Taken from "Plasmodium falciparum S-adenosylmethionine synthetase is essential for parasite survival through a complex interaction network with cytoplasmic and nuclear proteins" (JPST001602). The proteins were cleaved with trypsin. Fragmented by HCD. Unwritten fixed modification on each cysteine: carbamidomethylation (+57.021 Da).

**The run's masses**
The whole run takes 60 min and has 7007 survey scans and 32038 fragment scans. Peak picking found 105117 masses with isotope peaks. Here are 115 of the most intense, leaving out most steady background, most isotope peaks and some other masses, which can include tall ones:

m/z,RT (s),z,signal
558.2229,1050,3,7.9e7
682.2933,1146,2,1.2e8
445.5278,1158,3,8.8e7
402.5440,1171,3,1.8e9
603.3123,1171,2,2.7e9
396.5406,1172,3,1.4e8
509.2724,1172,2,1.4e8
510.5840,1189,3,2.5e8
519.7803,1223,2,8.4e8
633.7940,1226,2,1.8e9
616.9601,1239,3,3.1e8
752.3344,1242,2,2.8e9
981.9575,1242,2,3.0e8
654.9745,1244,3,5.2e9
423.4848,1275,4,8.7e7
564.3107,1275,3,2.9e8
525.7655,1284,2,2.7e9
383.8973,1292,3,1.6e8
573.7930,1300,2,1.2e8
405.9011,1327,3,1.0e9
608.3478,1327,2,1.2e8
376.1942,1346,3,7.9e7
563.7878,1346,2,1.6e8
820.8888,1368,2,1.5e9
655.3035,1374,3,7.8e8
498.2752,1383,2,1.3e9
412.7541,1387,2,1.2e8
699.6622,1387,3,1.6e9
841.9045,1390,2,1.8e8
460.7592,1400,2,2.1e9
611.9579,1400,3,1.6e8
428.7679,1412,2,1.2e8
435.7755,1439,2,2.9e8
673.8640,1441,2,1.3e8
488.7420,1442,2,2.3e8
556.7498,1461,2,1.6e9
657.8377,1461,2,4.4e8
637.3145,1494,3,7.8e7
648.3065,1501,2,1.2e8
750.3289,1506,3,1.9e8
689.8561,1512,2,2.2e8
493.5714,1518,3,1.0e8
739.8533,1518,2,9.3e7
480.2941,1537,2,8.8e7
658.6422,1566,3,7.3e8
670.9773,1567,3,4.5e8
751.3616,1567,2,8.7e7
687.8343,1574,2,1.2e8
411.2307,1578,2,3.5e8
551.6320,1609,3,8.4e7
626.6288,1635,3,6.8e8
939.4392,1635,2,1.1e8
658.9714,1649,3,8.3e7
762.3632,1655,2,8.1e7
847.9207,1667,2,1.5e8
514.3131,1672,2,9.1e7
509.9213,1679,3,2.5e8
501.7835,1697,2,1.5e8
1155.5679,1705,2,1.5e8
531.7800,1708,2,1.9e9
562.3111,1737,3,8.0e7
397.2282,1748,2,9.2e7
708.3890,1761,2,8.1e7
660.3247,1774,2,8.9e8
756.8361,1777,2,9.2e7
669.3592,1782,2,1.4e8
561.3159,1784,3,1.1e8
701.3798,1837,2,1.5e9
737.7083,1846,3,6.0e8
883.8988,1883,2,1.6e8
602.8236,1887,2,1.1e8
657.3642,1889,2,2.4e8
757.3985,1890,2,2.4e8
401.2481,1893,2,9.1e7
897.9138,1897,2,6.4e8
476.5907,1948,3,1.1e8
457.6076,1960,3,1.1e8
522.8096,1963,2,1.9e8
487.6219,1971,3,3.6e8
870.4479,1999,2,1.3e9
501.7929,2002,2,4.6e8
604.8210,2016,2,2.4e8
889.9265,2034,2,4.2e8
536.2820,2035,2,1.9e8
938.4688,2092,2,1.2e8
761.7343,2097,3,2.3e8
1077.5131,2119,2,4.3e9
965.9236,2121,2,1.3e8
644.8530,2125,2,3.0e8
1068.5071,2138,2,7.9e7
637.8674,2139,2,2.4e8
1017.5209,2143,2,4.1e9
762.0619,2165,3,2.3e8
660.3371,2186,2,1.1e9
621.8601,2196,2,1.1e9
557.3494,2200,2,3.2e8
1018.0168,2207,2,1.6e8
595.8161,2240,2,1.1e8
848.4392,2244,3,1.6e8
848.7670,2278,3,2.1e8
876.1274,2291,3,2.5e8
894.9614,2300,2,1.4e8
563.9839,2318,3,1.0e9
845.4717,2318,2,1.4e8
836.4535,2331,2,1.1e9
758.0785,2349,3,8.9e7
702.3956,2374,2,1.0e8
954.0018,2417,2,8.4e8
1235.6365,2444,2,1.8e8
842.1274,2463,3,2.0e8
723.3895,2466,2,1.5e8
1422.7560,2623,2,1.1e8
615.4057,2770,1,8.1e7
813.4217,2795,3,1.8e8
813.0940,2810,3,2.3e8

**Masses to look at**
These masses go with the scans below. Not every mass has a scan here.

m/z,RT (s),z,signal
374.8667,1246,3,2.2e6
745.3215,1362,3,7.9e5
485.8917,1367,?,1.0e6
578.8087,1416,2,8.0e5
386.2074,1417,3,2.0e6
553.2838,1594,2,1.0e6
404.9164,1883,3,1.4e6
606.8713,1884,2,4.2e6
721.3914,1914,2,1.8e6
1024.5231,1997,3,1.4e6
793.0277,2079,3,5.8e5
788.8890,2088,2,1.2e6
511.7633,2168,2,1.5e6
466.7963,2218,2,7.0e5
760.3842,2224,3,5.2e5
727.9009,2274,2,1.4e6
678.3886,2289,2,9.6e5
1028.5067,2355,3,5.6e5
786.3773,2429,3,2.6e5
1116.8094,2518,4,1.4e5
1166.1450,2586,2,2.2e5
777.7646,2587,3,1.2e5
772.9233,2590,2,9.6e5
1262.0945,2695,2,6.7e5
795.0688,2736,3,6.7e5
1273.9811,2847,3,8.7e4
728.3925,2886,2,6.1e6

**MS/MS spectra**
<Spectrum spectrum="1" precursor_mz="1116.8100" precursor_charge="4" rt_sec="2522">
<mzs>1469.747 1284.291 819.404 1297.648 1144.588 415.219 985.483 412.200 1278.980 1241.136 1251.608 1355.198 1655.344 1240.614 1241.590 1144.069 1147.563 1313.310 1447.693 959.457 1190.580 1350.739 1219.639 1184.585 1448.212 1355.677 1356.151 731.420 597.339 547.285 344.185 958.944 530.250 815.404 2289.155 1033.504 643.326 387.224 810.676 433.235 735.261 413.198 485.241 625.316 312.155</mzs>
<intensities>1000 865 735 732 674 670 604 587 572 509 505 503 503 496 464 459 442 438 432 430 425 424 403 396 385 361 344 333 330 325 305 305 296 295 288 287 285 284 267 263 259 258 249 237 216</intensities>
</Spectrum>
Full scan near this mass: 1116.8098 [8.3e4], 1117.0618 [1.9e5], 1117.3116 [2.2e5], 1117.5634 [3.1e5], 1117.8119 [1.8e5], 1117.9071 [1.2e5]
Peptide call: unidentified

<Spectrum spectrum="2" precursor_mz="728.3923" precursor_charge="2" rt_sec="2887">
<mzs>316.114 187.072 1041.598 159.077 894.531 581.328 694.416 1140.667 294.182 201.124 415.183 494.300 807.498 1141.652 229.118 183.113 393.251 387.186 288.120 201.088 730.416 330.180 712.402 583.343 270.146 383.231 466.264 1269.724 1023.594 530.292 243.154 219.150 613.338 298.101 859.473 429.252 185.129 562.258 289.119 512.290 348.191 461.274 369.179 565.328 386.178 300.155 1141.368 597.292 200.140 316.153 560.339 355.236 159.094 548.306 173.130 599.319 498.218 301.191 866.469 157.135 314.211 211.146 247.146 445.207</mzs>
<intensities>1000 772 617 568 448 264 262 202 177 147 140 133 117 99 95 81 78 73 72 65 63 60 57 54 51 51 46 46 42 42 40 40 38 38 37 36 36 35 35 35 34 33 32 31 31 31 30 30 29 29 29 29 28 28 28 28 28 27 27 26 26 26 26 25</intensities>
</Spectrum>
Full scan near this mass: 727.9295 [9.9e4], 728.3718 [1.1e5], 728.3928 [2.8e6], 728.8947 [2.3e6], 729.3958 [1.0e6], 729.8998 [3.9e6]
Peptide call: DAEVFSLLSTVFK
Est. probability: 99%
What each peak is: 159.077 = a2 | 173.130 = internal SL-CO | 183.113 = internal SL-H2O | 187.072 = b2 | 201.088 = internal AE | 201.124 = internal SL | 219.150 = internal VF-CO | 229.118 = internal EV | 247.146 = internal VF | 288.120 = a3 | 294.182 = y2 | 298.101 = b3-H2O | 300.155 = internal AEV | 316.114 = b3 | 330.180 = internal FSL-H2O | 348.191 = internal FSL | 387.186 = a4 | 393.251 = y3 | 415.183 = b4 | 461.274 = internal FSLL | 494.300 = y4 | 581.328 = y5 | 694.416 = y6 | 807.498 = y7 | 894.531 = y8 | 1023.594 = y9-H2O | 1041.598 = y9 | 1140.667 = y10

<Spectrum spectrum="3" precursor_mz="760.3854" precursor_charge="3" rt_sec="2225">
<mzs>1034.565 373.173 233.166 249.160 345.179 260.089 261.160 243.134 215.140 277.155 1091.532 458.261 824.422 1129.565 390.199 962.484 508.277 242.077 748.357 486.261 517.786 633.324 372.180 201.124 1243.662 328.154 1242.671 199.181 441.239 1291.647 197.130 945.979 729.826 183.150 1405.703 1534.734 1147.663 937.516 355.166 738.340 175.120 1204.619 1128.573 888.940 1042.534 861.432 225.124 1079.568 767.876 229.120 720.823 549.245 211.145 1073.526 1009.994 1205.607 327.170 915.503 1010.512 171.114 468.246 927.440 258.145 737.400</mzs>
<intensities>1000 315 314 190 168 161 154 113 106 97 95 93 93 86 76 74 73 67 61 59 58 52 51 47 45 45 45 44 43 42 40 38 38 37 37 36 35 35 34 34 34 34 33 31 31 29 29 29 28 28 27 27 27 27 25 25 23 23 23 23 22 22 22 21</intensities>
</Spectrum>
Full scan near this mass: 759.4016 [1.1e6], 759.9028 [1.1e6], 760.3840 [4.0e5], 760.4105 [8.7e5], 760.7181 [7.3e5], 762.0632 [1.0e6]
Peptide call: FLEIEIENSIETLDEDKNK
Est. probability: 99%
What each peak is: 233.166 = a2 | 261.160 = b2 | 355.166 = internal EDK-H2O | 372.180 = internal EIE | 373.173 = internal EDK | 390.199 = b3 | 486.261 = y4-H2O | 633.324 = y5 | 748.357 = y6 | 767.876 = y13 2+ | 824.422 = y14 2+ | 861.432 = y7 | 888.940 = y15 2+ | 962.484 = y8 | 1009.994 = b17 2+ | 1073.526 = y9-H2O | 1091.532 = y9 | 1204.619 = y10 | 1291.647 = y11 | 1405.703 = y12 | 1534.734 = y13

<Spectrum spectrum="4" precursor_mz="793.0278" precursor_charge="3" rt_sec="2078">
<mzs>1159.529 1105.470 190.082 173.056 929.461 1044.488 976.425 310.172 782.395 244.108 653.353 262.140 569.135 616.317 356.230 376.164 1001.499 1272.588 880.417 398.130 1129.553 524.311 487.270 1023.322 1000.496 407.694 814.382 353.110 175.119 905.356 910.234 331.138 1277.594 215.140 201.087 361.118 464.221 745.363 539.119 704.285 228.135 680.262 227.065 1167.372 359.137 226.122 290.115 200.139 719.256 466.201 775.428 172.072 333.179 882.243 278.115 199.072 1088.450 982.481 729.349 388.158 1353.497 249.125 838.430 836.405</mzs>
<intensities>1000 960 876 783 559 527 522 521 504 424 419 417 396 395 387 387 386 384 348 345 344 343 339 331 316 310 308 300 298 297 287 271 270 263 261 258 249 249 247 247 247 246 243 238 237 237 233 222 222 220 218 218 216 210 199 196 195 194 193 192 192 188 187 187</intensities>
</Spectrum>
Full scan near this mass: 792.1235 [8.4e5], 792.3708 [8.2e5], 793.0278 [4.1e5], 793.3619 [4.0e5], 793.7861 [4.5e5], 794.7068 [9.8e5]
Peptide call: KNIMEECAELDDFEETLYK
Est. probability: 99%
What each peak is: 226.122 = b2-NH3 | 310.172 = y2 | 356.230 = b3 | 361.118 = internal ECA | 487.270 = b4 | 524.311 = y4 | 616.317 = b5 | 653.353 = y5 | 745.363 = b6 | 782.395 = y6 | 929.461 = y7 | 976.425 = b8 | 1044.488 = y8 | 1088.450 = b9-NH3 | 1105.470 = b9 | 1159.529 = y9 | 1272.588 = y10

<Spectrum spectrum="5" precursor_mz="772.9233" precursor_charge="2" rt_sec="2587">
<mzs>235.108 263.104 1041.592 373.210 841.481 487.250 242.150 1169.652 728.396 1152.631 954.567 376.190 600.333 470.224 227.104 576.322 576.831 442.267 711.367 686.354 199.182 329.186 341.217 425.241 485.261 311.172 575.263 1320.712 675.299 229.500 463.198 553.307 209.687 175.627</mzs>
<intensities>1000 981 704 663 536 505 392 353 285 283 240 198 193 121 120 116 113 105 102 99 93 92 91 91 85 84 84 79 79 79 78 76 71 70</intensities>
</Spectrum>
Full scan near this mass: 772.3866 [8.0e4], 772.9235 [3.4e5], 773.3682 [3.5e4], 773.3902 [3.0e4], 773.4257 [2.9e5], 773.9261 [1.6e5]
Peptide call: DFIQSLLQINPEK
Est. probability: 99%
What each peak is: 227.104 = internal PE | 235.108 = a2 | 242.150 = internal IQ | 263.104 = b2 | 311.172 = internal IQS-H2O | 329.186 = internal IQS | 373.210 = y3 | 376.190 = b3 | 442.267 = internal IQSL | 470.224 = y4-NH3 | 487.250 = y4 | 576.322 = y10-H2O 2+ | 600.333 = y5 | 686.354 = b6-H2O | 711.367 = y6-NH3 | 728.396 = y6 | 841.481 = y7 | 954.567 = y8 | 1041.592 = y9 | 1152.631 = y10-NH3 | 1169.652 = y10

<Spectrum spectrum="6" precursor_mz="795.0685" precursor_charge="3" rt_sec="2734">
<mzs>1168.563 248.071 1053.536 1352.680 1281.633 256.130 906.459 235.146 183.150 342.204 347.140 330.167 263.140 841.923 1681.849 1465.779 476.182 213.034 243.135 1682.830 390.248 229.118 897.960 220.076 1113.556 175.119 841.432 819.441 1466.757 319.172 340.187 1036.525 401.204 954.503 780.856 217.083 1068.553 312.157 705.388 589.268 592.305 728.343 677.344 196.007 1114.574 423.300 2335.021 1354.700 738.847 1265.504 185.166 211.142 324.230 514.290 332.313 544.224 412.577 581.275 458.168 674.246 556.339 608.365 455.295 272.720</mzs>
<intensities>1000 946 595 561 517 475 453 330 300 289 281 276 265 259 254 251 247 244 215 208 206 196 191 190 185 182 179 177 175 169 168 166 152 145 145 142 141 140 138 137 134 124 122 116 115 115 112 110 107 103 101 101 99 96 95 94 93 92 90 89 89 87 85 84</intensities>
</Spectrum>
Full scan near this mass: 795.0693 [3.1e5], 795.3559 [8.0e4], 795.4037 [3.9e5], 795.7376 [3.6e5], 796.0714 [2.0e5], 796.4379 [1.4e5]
Peptide call: SCVELISELALDFSNLSDSKR
Est. probability: 99%
What each peak is: 175.119 = y1 | 217.083 = internal SE | 220.076 = a2 | 229.118 = internal VE | 243.135 = internal EL | 248.071 = b2 | 312.157 = internal ISE-H2O | 330.167 = internal ISE | 342.204 = internal VEL | 347.140 = b3 | 390.248 = y3 | 401.204 = internal SELA | 458.168 = b4-H2O | 476.182 = b4 | 589.268 = b5 | 592.305 = y5 | 705.388 = y6 | 819.441 = y7 | 841.432 = y15 2+ | 897.960 = y16 2+ | 906.459 = y8 | 954.503 = y17 2+ | 1036.525 = y9-NH3 | 1053.536 = y9 | 1068.553 = y19 2+ | 1168.563 = y10 | 1281.633 = y11 | 1352.680 = y12 | 1465.779 = y13 | 1681.849 = y15

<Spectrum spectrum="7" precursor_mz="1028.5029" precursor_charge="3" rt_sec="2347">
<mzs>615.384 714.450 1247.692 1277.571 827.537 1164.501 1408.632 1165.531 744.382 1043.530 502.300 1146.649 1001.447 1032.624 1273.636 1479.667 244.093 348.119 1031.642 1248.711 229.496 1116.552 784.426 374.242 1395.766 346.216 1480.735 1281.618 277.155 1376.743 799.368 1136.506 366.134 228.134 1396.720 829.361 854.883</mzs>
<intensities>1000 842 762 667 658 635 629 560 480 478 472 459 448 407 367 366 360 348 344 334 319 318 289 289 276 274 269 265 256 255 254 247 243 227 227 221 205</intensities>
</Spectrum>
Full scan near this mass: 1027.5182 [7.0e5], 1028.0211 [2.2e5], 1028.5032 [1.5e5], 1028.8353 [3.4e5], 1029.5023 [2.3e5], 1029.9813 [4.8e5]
Peptide call: DSYLEQHQYLMANNETDGFIVLQNLK
Est. probability: 99%
What each peak is: 228.134 = internal NL | 244.093 = internal NE | 277.155 = internal YL | 348.119 = b3-H2O | 366.134 = b3 | 374.242 = y3 | 502.300 = y4 | 615.384 = y5 | 714.450 = y6 | 827.537 = y7 | 1001.447 = b8 | 1031.642 = y9 | 1136.506 = a9 | 1146.649 = y10 | 1164.501 = b9 | 1247.692 = y11 | 1277.571 = b10 | 1376.743 = y12 | 1408.632 = b11 | 1479.667 = b12

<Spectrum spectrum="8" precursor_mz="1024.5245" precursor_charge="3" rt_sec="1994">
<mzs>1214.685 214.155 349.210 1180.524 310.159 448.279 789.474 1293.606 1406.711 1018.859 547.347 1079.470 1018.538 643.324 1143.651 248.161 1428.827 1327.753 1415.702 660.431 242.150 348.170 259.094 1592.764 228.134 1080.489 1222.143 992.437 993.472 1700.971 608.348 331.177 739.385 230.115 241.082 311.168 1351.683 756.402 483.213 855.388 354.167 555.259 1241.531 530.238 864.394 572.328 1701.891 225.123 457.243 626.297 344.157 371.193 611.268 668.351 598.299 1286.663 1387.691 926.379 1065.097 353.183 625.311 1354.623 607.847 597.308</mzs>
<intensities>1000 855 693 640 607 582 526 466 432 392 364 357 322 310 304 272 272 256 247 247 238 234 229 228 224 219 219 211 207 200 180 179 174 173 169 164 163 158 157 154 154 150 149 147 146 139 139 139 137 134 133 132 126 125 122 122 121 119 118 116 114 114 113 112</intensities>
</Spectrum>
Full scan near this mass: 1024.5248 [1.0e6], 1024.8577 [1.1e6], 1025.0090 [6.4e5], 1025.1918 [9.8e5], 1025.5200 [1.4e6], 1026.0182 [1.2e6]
Peptide call: QIEEEGEEGKELGSQTIAK[Biotin]ELVVTTK
Est. probability: 90%
What each peak is: 214.155 = a2 | 225.123 = b2-NH3 | 230.115 = internal QT | 241.082 = internal EE-H2O | 242.150 = b2 | 248.161 = y2 | 259.094 = internal EE | 349.210 = y3 | 353.183 = b3-H2O | 354.167 = b3-NH3 | 371.193 = b3 | 448.279 = y4 | 483.213 = b4-NH3 | 547.347 = y5 | 555.259 = internal AK[Biotin]E | 572.328 = y8 2+ | 597.308 = internal K[Biotin]EL | 607.847 = y9 2+ | 611.268 = b5-H2O | 660.431 = y6 | 789.474 = y7 | 864.394 = b16-NH3 2+ | 926.379 = b8-H2O | 1018.859 = p-NH3 3+ | 1143.651 = y8 | 1214.685 = y9 | 1222.143 = y21 2+ | 1241.531 = b11-NH3 | 1286.663 = y22 2+ | 1327.753 = y10 | 1406.711 = y24-H2O 2+ | 1415.702 = y24 2+ | 1428.827 = y11

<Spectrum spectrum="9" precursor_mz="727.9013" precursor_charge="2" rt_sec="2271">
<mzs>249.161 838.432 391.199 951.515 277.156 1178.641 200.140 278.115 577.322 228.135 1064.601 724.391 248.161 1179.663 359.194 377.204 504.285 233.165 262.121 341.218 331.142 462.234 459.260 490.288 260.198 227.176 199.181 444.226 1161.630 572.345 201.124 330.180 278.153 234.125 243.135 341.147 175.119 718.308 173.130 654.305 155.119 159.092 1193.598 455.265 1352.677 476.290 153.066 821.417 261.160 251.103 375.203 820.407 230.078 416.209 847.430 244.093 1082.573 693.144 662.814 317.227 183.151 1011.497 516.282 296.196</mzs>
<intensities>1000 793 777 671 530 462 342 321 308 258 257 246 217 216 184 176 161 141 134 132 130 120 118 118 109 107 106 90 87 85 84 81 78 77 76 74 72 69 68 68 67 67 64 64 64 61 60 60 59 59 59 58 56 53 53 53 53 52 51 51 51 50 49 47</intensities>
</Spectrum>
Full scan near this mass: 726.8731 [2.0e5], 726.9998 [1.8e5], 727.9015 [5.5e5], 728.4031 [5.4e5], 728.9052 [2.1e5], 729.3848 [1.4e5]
Peptide call: LYNLINFSIETK
Est. probability: 99%
What each peak is: 173.130 = internal SI-CO | 199.181 = internal LI-CO | 200.140 = internal NL-CO | 201.124 = internal SI | 227.176 = internal LI | 228.135 = internal NL | 234.125 = internal NF-CO | 243.135 = internal IE | 248.161 = y2 | 249.161 = a2 | 262.121 = internal NF | 277.156 = b2 | 278.115 = internal YN | 341.218 = internal NLI | 359.194 = y3-H2O | 375.203 = internal INF | 377.204 = y3 | 391.199 = b3 | 455.265 = internal NLIN | 462.234 = internal INFS | 476.290 = a4 | 490.288 = y4 | 504.285 = b4 | 577.322 = y5 | 724.391 = y6 | 821.417 = y7-NH3 | 838.432 = y7 | 951.515 = y8 | 1064.601 = y9 | 1161.630 = y10-NH3 | 1178.641 = y10

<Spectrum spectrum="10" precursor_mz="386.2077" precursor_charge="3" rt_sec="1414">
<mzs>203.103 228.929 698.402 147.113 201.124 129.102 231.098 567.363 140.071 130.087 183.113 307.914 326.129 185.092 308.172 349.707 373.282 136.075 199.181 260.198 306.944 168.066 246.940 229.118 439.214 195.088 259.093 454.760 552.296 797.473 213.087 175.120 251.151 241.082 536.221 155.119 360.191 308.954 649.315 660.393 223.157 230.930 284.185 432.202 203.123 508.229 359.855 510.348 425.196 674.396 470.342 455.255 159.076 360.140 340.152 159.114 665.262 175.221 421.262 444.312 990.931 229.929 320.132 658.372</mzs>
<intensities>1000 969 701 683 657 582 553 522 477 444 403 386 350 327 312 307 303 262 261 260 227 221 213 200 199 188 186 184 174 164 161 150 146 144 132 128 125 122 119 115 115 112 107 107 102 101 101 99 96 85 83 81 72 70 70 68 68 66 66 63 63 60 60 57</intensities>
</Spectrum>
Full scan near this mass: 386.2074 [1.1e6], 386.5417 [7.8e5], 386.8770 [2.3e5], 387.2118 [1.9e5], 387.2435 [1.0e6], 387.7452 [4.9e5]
Peptide call: TEEVMGHILK
Est. probability: 99%
What each peak is: 129.102 = y1-H2O | 130.087 = y1-NH3 | 147.113 = y1 | 203.103 = a2 | 213.087 = b2-H2O | 231.098 = b2 | 260.198 = y2 | 284.185 = y5 2+ | 308.172 = internal GHI | 326.129 = internal MGH | 349.707 = y6 2+ | 360.140 = b3 | 373.282 = y3 | 425.196 = internal VMGH | 439.214 = internal MGHI | 454.760 = y8-H2O 2+ | 567.363 = y5 | 698.402 = y6 | 797.473 = y7

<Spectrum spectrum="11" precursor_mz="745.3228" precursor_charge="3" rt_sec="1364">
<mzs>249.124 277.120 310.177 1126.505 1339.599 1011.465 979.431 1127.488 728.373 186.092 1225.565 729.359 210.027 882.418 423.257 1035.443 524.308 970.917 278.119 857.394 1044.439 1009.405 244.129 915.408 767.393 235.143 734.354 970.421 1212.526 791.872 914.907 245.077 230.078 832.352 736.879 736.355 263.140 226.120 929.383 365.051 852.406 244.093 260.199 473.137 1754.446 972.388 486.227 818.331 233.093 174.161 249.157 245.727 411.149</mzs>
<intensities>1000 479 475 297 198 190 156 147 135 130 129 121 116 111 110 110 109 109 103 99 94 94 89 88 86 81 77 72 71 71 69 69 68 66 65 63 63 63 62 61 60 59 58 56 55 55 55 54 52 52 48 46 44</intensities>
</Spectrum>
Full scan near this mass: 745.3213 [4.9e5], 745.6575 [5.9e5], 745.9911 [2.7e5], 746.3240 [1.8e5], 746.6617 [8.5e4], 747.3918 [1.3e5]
Peptide call: FEEDMDKNVDEDNETIYK
Est. probability: 99%
What each peak is: 230.078 = internal DN | 244.093 = internal NE | 244.129 = internal DK | 245.077 = internal ED | 249.124 = a2 | 277.120 = b2 | 310.177 = y2 | 423.257 = y3 | 524.308 = y4 | 734.354 = y12 2+ | 767.393 = y6 | 791.872 = y13 2+ | 857.394 = y14 2+ | 882.418 = y7 | 914.907 = y15 2+ | 915.408 = y15 2+ isotope | 970.421 = y16-H2O 2+ | 970.917 = y16-NH3 2+ | 979.431 = y16 2+ | 1009.405 = b8 | 1011.465 = y8 | 1035.443 = y17-NH3 2+ | 1044.439 = b17 2+ | 1126.505 = y9 | 1225.565 = y10 | 1339.599 = y11

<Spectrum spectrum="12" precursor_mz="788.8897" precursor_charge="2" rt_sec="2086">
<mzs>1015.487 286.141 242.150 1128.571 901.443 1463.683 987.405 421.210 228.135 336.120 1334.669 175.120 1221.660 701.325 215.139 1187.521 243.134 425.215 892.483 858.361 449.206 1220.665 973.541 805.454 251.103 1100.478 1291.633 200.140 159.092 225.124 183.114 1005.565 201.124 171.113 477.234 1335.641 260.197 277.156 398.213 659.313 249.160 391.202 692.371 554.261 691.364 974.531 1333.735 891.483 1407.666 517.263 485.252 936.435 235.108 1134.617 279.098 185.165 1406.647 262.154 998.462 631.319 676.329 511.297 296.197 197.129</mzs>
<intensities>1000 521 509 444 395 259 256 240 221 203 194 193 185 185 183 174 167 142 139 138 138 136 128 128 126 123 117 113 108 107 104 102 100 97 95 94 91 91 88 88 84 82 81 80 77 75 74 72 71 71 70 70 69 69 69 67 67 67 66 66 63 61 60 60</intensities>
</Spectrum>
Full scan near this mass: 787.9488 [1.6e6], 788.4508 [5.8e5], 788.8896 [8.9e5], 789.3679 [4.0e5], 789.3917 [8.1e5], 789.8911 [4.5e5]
Peptide call: IGDYLNISFEYSR
Est. probability: 99%
What each peak is: 171.113 = b2 | 175.120 = y1 | 183.114 = internal IS-H2O | 200.140 = internal LN-CO | 201.124 = internal IS | 228.135 = internal LN | 235.108 = internal SF | 249.160 = internal YL-CO | 251.103 = internal YS | 262.154 = y2 | 277.156 = internal YL | 279.098 = internal DY | 286.141 = b3 | 336.120 = internal GDY | 391.202 = internal YLN | 421.210 = a4 | 425.215 = y3 | 449.206 = b4 | 477.234 = internal ISFE | 554.261 = y4 | 676.329 = b6 | 701.325 = y5 | 901.443 = y7 | 998.462 = y8-NH3 | 1015.487 = y8 | 1128.571 = y9 | 1291.633 = y10 | 1463.683 = y12

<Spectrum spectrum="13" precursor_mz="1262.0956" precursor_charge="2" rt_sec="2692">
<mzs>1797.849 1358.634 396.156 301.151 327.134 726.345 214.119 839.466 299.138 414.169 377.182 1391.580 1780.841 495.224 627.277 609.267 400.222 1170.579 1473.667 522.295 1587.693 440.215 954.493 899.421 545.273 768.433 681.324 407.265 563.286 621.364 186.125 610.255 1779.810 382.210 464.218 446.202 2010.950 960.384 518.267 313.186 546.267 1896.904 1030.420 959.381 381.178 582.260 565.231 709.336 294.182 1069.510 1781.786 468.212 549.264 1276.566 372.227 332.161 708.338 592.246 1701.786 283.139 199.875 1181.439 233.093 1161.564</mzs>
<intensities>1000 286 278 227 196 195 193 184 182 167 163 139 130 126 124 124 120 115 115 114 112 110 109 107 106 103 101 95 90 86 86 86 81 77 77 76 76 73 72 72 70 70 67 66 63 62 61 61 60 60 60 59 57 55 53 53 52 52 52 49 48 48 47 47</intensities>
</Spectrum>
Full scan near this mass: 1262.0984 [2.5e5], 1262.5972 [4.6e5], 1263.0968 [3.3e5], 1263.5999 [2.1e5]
Peptide call: YYSVNVPLNDGMTDDAFVDLFK
Est. probability: 99%
What each peak is: 186.125 = internal VN-CO | 214.119 = internal VN | 283.139 = internal SVN-H2O | 294.182 = y2 | 299.138 = a2 | 301.151 = internal SVN | 313.186 = internal VNV | 327.134 = b2 | 396.156 = b3-H2O | 400.222 = internal SVNV | 407.265 = y3 | 414.169 = b3 | 440.215 = internal PLND | 464.218 = internal YSVN | 495.224 = b4-H2O | 522.295 = y4 | 609.267 = b5-H2O | 610.255 = b5-NH3 | 621.364 = y5 | 627.277 = b5 | 708.338 = b6-H2O | 726.345 = b6 | 768.433 = y6 | 839.466 = y7 | 899.421 = y16 2+ | 954.493 = y8 | 1069.510 = y9 | 1170.579 = y10 | 1358.634 = y12 | 1473.667 = y13 | 1587.693 = y14 | 1779.810 = y16-H2O | 1797.849 = y16 | 1896.904 = y17 | 2010.950 = y18

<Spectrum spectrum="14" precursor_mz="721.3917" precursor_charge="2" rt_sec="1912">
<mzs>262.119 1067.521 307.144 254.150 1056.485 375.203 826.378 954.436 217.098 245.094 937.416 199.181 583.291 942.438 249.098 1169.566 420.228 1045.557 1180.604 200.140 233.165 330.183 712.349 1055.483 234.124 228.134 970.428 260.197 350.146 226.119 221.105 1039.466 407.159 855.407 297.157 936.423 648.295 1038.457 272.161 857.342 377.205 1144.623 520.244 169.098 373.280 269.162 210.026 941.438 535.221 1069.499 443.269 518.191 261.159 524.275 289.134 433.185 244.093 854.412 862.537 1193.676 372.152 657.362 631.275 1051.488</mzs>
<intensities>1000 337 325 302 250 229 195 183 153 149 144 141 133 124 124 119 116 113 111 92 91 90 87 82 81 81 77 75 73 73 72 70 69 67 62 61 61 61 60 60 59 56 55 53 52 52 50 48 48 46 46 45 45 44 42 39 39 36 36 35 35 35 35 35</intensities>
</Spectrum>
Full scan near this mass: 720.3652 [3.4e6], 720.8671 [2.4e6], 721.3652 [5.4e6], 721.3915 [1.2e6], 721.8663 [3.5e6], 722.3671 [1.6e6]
Peptide call: [Gln->pyro-Glu]-QHTTEYNLVLIK
Est. probability: 90%
What each peak is: 221.105 = a2 | 249.098 = b2 | 260.197 = y2 | 350.146 = b3 | 372.152 = b6 2+ | 373.280 = y3 | 433.185 = b4-H2O | 657.362 = y11-NH3 2+ | 857.342 = b7 | 862.537 = y7 | 970.428 = b8 | 1051.488 = b9-H2O | 1069.499 = b9 | 1193.676 = y10

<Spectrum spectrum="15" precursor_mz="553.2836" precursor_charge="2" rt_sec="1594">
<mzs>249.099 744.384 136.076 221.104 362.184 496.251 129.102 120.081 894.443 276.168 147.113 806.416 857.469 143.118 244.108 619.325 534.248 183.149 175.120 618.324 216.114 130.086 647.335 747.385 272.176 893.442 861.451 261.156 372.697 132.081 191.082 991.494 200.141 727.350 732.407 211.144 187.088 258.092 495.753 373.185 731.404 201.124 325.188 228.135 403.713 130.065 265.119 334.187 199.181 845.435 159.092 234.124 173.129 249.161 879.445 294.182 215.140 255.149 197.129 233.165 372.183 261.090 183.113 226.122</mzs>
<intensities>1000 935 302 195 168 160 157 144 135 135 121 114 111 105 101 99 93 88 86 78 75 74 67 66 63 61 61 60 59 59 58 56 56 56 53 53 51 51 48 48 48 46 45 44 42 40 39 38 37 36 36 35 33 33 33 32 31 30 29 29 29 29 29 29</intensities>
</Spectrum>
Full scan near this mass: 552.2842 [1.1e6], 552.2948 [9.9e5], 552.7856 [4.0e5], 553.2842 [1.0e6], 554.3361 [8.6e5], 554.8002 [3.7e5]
Peptide call: [Gln->pyro-Glu]-QHLPINMNR
Est. probability: 99%
What each peak is: 175.120 = y1 | 183.149 = internal LP-CO | 200.141 = internal IN-CO | 211.144 = internal LP | 221.104 = a2 | 228.135 = internal IN | 249.099 = b2 | 325.188 = internal PIN | 334.187 = a3 | 362.184 = b3 | 372.697 = y6 2+ | 534.248 = y4 | 647.335 = y5 | 744.384 = y6 | 857.469 = y7

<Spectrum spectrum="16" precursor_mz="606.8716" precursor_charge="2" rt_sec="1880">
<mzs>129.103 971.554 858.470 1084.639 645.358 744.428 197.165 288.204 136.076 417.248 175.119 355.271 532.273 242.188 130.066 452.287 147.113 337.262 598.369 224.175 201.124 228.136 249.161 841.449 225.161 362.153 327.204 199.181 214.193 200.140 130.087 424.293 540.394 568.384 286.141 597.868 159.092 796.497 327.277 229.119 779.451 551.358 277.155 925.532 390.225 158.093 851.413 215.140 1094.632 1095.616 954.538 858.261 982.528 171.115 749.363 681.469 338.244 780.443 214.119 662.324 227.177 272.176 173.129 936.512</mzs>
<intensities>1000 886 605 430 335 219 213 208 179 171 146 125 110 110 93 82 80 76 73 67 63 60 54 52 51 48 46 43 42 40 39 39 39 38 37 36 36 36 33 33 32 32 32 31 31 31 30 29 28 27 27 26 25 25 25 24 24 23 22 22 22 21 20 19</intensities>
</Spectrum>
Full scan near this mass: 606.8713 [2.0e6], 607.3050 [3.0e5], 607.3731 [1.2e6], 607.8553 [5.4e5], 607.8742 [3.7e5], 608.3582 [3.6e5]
Peptide call: KLINVIDELR
Est. probability: 99%
What each peak is: 158.093 = y1-NH3 | 175.119 = y1 | 199.181 = internal LI-CO | 200.140 = internal IN-CO | 201.124 = internal ID-CO | 214.119 = internal NV | 214.193 = a2 | 224.175 = b2-H2O | 225.161 = b2-NH3 | 227.177 = internal LI | 228.136 = internal IN | 229.119 = internal ID | 242.188 = b2 | 288.204 = y2 | 327.204 = internal INV | 327.277 = a3 | 337.262 = b3-H2O | 338.244 = b3-NH3 | 355.271 = b3 | 417.248 = y3 | 452.287 = b4-NH3 | 532.273 = y4 | 551.358 = b5-NH3 | 568.384 = b5 | 597.868 = p-H2O 2+ | 645.358 = y5 | 681.469 = b6 | 744.428 = y6 | 796.497 = b7 | 841.449 = y7-NH3 | 858.470 = y7 | 925.532 = b8 | 971.554 = y8 | 1084.639 = y9

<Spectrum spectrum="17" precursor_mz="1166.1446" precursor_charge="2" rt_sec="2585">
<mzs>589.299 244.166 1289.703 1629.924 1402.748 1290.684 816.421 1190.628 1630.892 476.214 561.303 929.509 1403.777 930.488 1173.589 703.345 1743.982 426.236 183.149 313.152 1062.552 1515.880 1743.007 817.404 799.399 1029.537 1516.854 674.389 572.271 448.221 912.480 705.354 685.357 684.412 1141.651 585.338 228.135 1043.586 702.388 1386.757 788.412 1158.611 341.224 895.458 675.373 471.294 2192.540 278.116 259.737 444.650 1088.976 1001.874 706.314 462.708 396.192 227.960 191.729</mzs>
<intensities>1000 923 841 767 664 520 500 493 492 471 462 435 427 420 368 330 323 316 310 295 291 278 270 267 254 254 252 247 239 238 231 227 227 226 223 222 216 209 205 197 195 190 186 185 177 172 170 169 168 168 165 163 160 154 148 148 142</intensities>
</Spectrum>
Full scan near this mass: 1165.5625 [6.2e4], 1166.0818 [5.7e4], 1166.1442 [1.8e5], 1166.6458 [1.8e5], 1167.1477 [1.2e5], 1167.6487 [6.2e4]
Peptide call: LPTNYINLLVQNTYVNNLPK
Est. probability: 99%
What each peak is: 183.149 = a2 | 228.135 = internal IN | 244.166 = y2 | 278.116 = internal NY | 313.152 = internal PTN | 426.236 = b4 | 471.294 = y4 | 476.214 = internal PTNY | 561.303 = a5 | 572.271 = b5-NH3 | 585.338 = y5 | 589.299 = b5 | 674.389 = a6 | 684.412 = y6 | 685.357 = b6-NH3 | 702.388 = b6 | 703.345 = internal PTNYIN | 799.399 = b7-NH3 | 816.421 = b7 | 912.480 = b8-NH3 | 929.509 = b8 | 930.488 = y8-H2O | 1062.552 = y9 | 1141.651 = b10 | 1173.589 = y10-NH3 | 1190.628 = y10 | 1289.703 = y11 | 1402.748 = y12 | 1515.880 = y13 | 1629.924 = y14 | 1743.007 = y15

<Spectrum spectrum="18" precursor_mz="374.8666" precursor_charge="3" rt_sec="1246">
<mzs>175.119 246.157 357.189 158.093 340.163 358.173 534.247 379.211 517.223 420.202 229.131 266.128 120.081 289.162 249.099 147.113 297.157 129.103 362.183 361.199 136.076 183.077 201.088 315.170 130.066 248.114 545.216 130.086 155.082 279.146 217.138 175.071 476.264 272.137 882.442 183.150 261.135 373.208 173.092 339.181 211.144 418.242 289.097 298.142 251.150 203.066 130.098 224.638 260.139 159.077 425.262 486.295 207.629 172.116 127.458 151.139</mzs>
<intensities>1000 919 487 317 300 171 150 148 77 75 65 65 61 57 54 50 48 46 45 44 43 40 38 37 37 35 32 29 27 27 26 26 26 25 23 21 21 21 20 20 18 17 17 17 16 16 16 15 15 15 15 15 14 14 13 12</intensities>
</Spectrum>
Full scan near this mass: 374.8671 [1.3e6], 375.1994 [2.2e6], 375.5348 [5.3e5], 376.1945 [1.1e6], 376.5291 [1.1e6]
Compared with scan 15, the neutral mass is about 17.03 Da heavier. The peaks in common include scan 15's y1 and y4. Moved by the same mass: that scan's b2 to 266.128, b3 to 379.211.
Peptide call: QHLPINMNR
Est. probability: 99%
What each peak is: 158.093 = y1-NH3 | 175.119 = y1 | 183.150 = internal LP-CO | 211.144 = internal LP | 248.114 = b2-H2O | 249.099 = b2-NH3 | 251.150 = internal HL | 266.128 = b2 | 272.137 = y2-NH3 | 289.162 = y2 | 361.199 = b3-H2O | 362.183 = b3-NH3 | 379.211 = b3 | 420.202 = y3 | 476.264 = b4 | 517.223 = y4-NH3 | 534.247 = y4

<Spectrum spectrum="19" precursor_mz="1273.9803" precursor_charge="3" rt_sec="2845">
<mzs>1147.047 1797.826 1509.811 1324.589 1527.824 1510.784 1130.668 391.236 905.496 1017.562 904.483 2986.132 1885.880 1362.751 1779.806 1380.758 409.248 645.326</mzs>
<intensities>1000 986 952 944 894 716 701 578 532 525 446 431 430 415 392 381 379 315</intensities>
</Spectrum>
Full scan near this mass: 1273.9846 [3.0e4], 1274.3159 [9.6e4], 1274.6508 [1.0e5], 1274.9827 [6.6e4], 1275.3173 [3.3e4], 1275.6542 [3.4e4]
Peptide call: LNIDPTHILIYSFPPLTSPVNYSSYNIDSFTYK
Est. probability: 90%
What each peak is: 645.326 = y5 | 904.483 = b8 | 1017.562 = b9 | 1130.668 = b10 | 1147.047 = y20 2+ | 1324.589 = y11 | 1362.751 = b12-H2O | 1380.758 = b12 | 1509.811 = b13-H2O | 1510.784 = b13-NH3 | 1527.824 = b13 | 1779.806 = y15-H2O | 1797.826 = y15

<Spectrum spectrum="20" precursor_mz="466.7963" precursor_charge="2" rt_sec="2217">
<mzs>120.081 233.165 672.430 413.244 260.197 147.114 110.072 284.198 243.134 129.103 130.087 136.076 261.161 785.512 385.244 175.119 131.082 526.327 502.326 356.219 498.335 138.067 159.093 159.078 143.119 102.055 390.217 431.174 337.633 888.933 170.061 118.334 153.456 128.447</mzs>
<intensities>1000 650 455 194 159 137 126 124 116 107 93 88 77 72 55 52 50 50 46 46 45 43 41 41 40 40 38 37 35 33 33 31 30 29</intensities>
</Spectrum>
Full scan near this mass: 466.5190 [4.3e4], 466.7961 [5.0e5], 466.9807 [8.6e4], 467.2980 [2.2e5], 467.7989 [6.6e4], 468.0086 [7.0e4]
Peptide call: FIGLLEIK
Est. probability: 98%
What each peak is: 102.055 = immonium E | 120.081 = immonium F | 129.103 = y1-H2O | 130.087 = y1-NH3 | 147.114 = y1 | 233.165 = a2 | 243.134 = internal LE | 260.197 = y2 | 261.161 = b2 | 284.198 = internal IGL | 356.219 = internal LLE | 502.326 = y4 | 672.430 = y6 | 785.512 = y7

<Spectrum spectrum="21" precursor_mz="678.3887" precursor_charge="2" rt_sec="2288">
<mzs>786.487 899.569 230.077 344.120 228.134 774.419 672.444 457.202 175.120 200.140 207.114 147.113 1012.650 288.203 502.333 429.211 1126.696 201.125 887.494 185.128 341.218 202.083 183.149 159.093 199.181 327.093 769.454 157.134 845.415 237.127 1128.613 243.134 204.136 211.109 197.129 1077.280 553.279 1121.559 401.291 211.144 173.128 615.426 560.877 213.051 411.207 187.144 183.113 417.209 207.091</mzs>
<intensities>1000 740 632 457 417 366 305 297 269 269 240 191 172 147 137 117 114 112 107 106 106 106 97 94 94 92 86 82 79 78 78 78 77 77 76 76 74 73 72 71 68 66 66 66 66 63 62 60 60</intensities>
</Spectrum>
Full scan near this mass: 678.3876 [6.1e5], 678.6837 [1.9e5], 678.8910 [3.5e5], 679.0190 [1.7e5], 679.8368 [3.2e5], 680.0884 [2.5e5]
Peptide call: NDNLINGLTLLR
Est. probability: 99%
What each peak is: 175.120 = y1 | 200.140 = internal NL-CO | 202.083 = a2 | 213.051 = b2-NH3 | 228.134 = internal NL | 230.077 = b2 | 288.203 = y2 | 327.093 = b3-NH3 | 341.218 = internal NLI | 344.120 = b3 | 401.291 = y3 | 429.211 = a4 | 457.202 = b4 | 502.333 = y4 | 615.426 = y5 | 672.444 = y6 | 769.454 = y7-NH3 | 786.487 = y7 | 899.569 = y8 | 1012.650 = y9 | 1126.696 = y10

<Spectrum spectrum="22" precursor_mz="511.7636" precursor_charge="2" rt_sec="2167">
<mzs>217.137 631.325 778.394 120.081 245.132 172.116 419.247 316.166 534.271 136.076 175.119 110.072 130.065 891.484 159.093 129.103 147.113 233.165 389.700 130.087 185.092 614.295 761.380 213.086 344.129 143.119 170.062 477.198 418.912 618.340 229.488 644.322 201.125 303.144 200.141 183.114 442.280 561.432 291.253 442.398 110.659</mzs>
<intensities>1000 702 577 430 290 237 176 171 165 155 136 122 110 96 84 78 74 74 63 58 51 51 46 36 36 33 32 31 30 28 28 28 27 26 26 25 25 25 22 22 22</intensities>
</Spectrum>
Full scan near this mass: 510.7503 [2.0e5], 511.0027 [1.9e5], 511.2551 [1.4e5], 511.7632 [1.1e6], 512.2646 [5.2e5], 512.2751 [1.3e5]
Peptide call: MIFPDMLR
Est. probability: 99%
What each peak is: 120.081 = immonium F | 175.119 = y1 | 185.092 = internal PD-CO | 213.086 = internal PD | 217.137 = a2 | 245.132 = b2 | 316.166 = y5 2+ | 344.129 = internal PDM | 389.700 = y6 2+ | 419.247 = y3 | 534.271 = y4 | 614.295 = y5-NH3 | 631.325 = y5 | 778.394 = y6 | 891.484 = y7

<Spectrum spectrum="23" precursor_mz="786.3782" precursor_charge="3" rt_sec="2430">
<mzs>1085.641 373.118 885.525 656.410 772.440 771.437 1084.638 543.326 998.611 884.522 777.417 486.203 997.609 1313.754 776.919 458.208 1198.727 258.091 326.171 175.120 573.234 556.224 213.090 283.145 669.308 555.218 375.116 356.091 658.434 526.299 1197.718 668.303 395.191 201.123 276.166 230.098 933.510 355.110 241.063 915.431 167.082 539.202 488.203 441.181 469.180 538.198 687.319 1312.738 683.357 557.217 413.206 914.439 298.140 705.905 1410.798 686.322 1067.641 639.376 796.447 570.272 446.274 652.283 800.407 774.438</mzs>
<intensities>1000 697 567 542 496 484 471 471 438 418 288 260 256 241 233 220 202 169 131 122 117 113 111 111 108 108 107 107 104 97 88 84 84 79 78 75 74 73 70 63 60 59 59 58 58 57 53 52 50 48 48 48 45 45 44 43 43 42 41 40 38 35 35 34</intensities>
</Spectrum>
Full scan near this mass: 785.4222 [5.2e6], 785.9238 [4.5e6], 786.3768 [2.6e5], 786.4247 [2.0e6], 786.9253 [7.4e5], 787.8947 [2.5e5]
Peptide call: YFDNLEEGLEDVHIIYMTR
Est. probability: 90%
What each peak is: 175.120 = y1 | 276.166 = y2 | 283.145 = a2 | 570.272 = y4 | 683.357 = y5 | 796.447 = y6 | 933.510 = y7
Looks chimeric with: CPDLSLIDLPGITR, charge 2, m/z 785.42; its peaks: 258.091 = b2 | 373.118 = b3 | 446.274 = y4 | 486.203 = b4 | 543.326 = y5 | 573.234 = b5 | 656.410 = y6 | 686.322 = b6 | 771.437 = y7 | 884.522 = y8 | 914.439 = b8 | 997.609 = y9 | 1084.638 = y10 | 1197.718 = y11

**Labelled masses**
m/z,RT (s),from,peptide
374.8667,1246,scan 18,QHLPINMNR
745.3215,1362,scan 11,FEEDMDKNVDEDNETIYK
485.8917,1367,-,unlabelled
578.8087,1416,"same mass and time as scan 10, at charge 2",TEEVMGHILK
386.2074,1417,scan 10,TEEVMGHILK
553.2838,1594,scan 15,[Gln->pyro-Glu]-QHLPINMNR
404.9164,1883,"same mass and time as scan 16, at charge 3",KLINVIDELR
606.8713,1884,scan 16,KLINVIDELR
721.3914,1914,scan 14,[Gln->pyro-Glu]-QHTTEYNLVLIK
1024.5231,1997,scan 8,QIEEEGEEGKELGSQTIAK[Biotin]ELVVTTK
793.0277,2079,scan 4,KNIMEECAELDDFEETLYK
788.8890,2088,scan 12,IGDYLNISFEYSR
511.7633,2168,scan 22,MIFPDMLR
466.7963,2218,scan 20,FIGLLEIK
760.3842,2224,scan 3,FLEIEIENSIETLDEDKNK
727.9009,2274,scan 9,LYNLINFSIETK
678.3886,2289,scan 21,NDNLINGLTLLR
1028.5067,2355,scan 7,DSYLEQHQYLMANNETDGFIVLQNLK
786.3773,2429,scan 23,YFDNLEEGLEDVHIIYMTR
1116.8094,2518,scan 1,unlabelled
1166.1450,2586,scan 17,LPTNYINLLVQNTYVNNLPK
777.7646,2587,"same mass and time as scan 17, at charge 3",LPTNYINLLVQNTYVNNLPK
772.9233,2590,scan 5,DFIQSLLQINPEK
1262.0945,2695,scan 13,YYSVNVPLNDGMTDDAFVDLFK
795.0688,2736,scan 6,SCVELISELALDFSNLSDSKR
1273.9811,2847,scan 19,LNIDPTHILIYSFPPLTSPVNYSSYNIDSFTYK
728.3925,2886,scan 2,DAEVFSLLSTVFK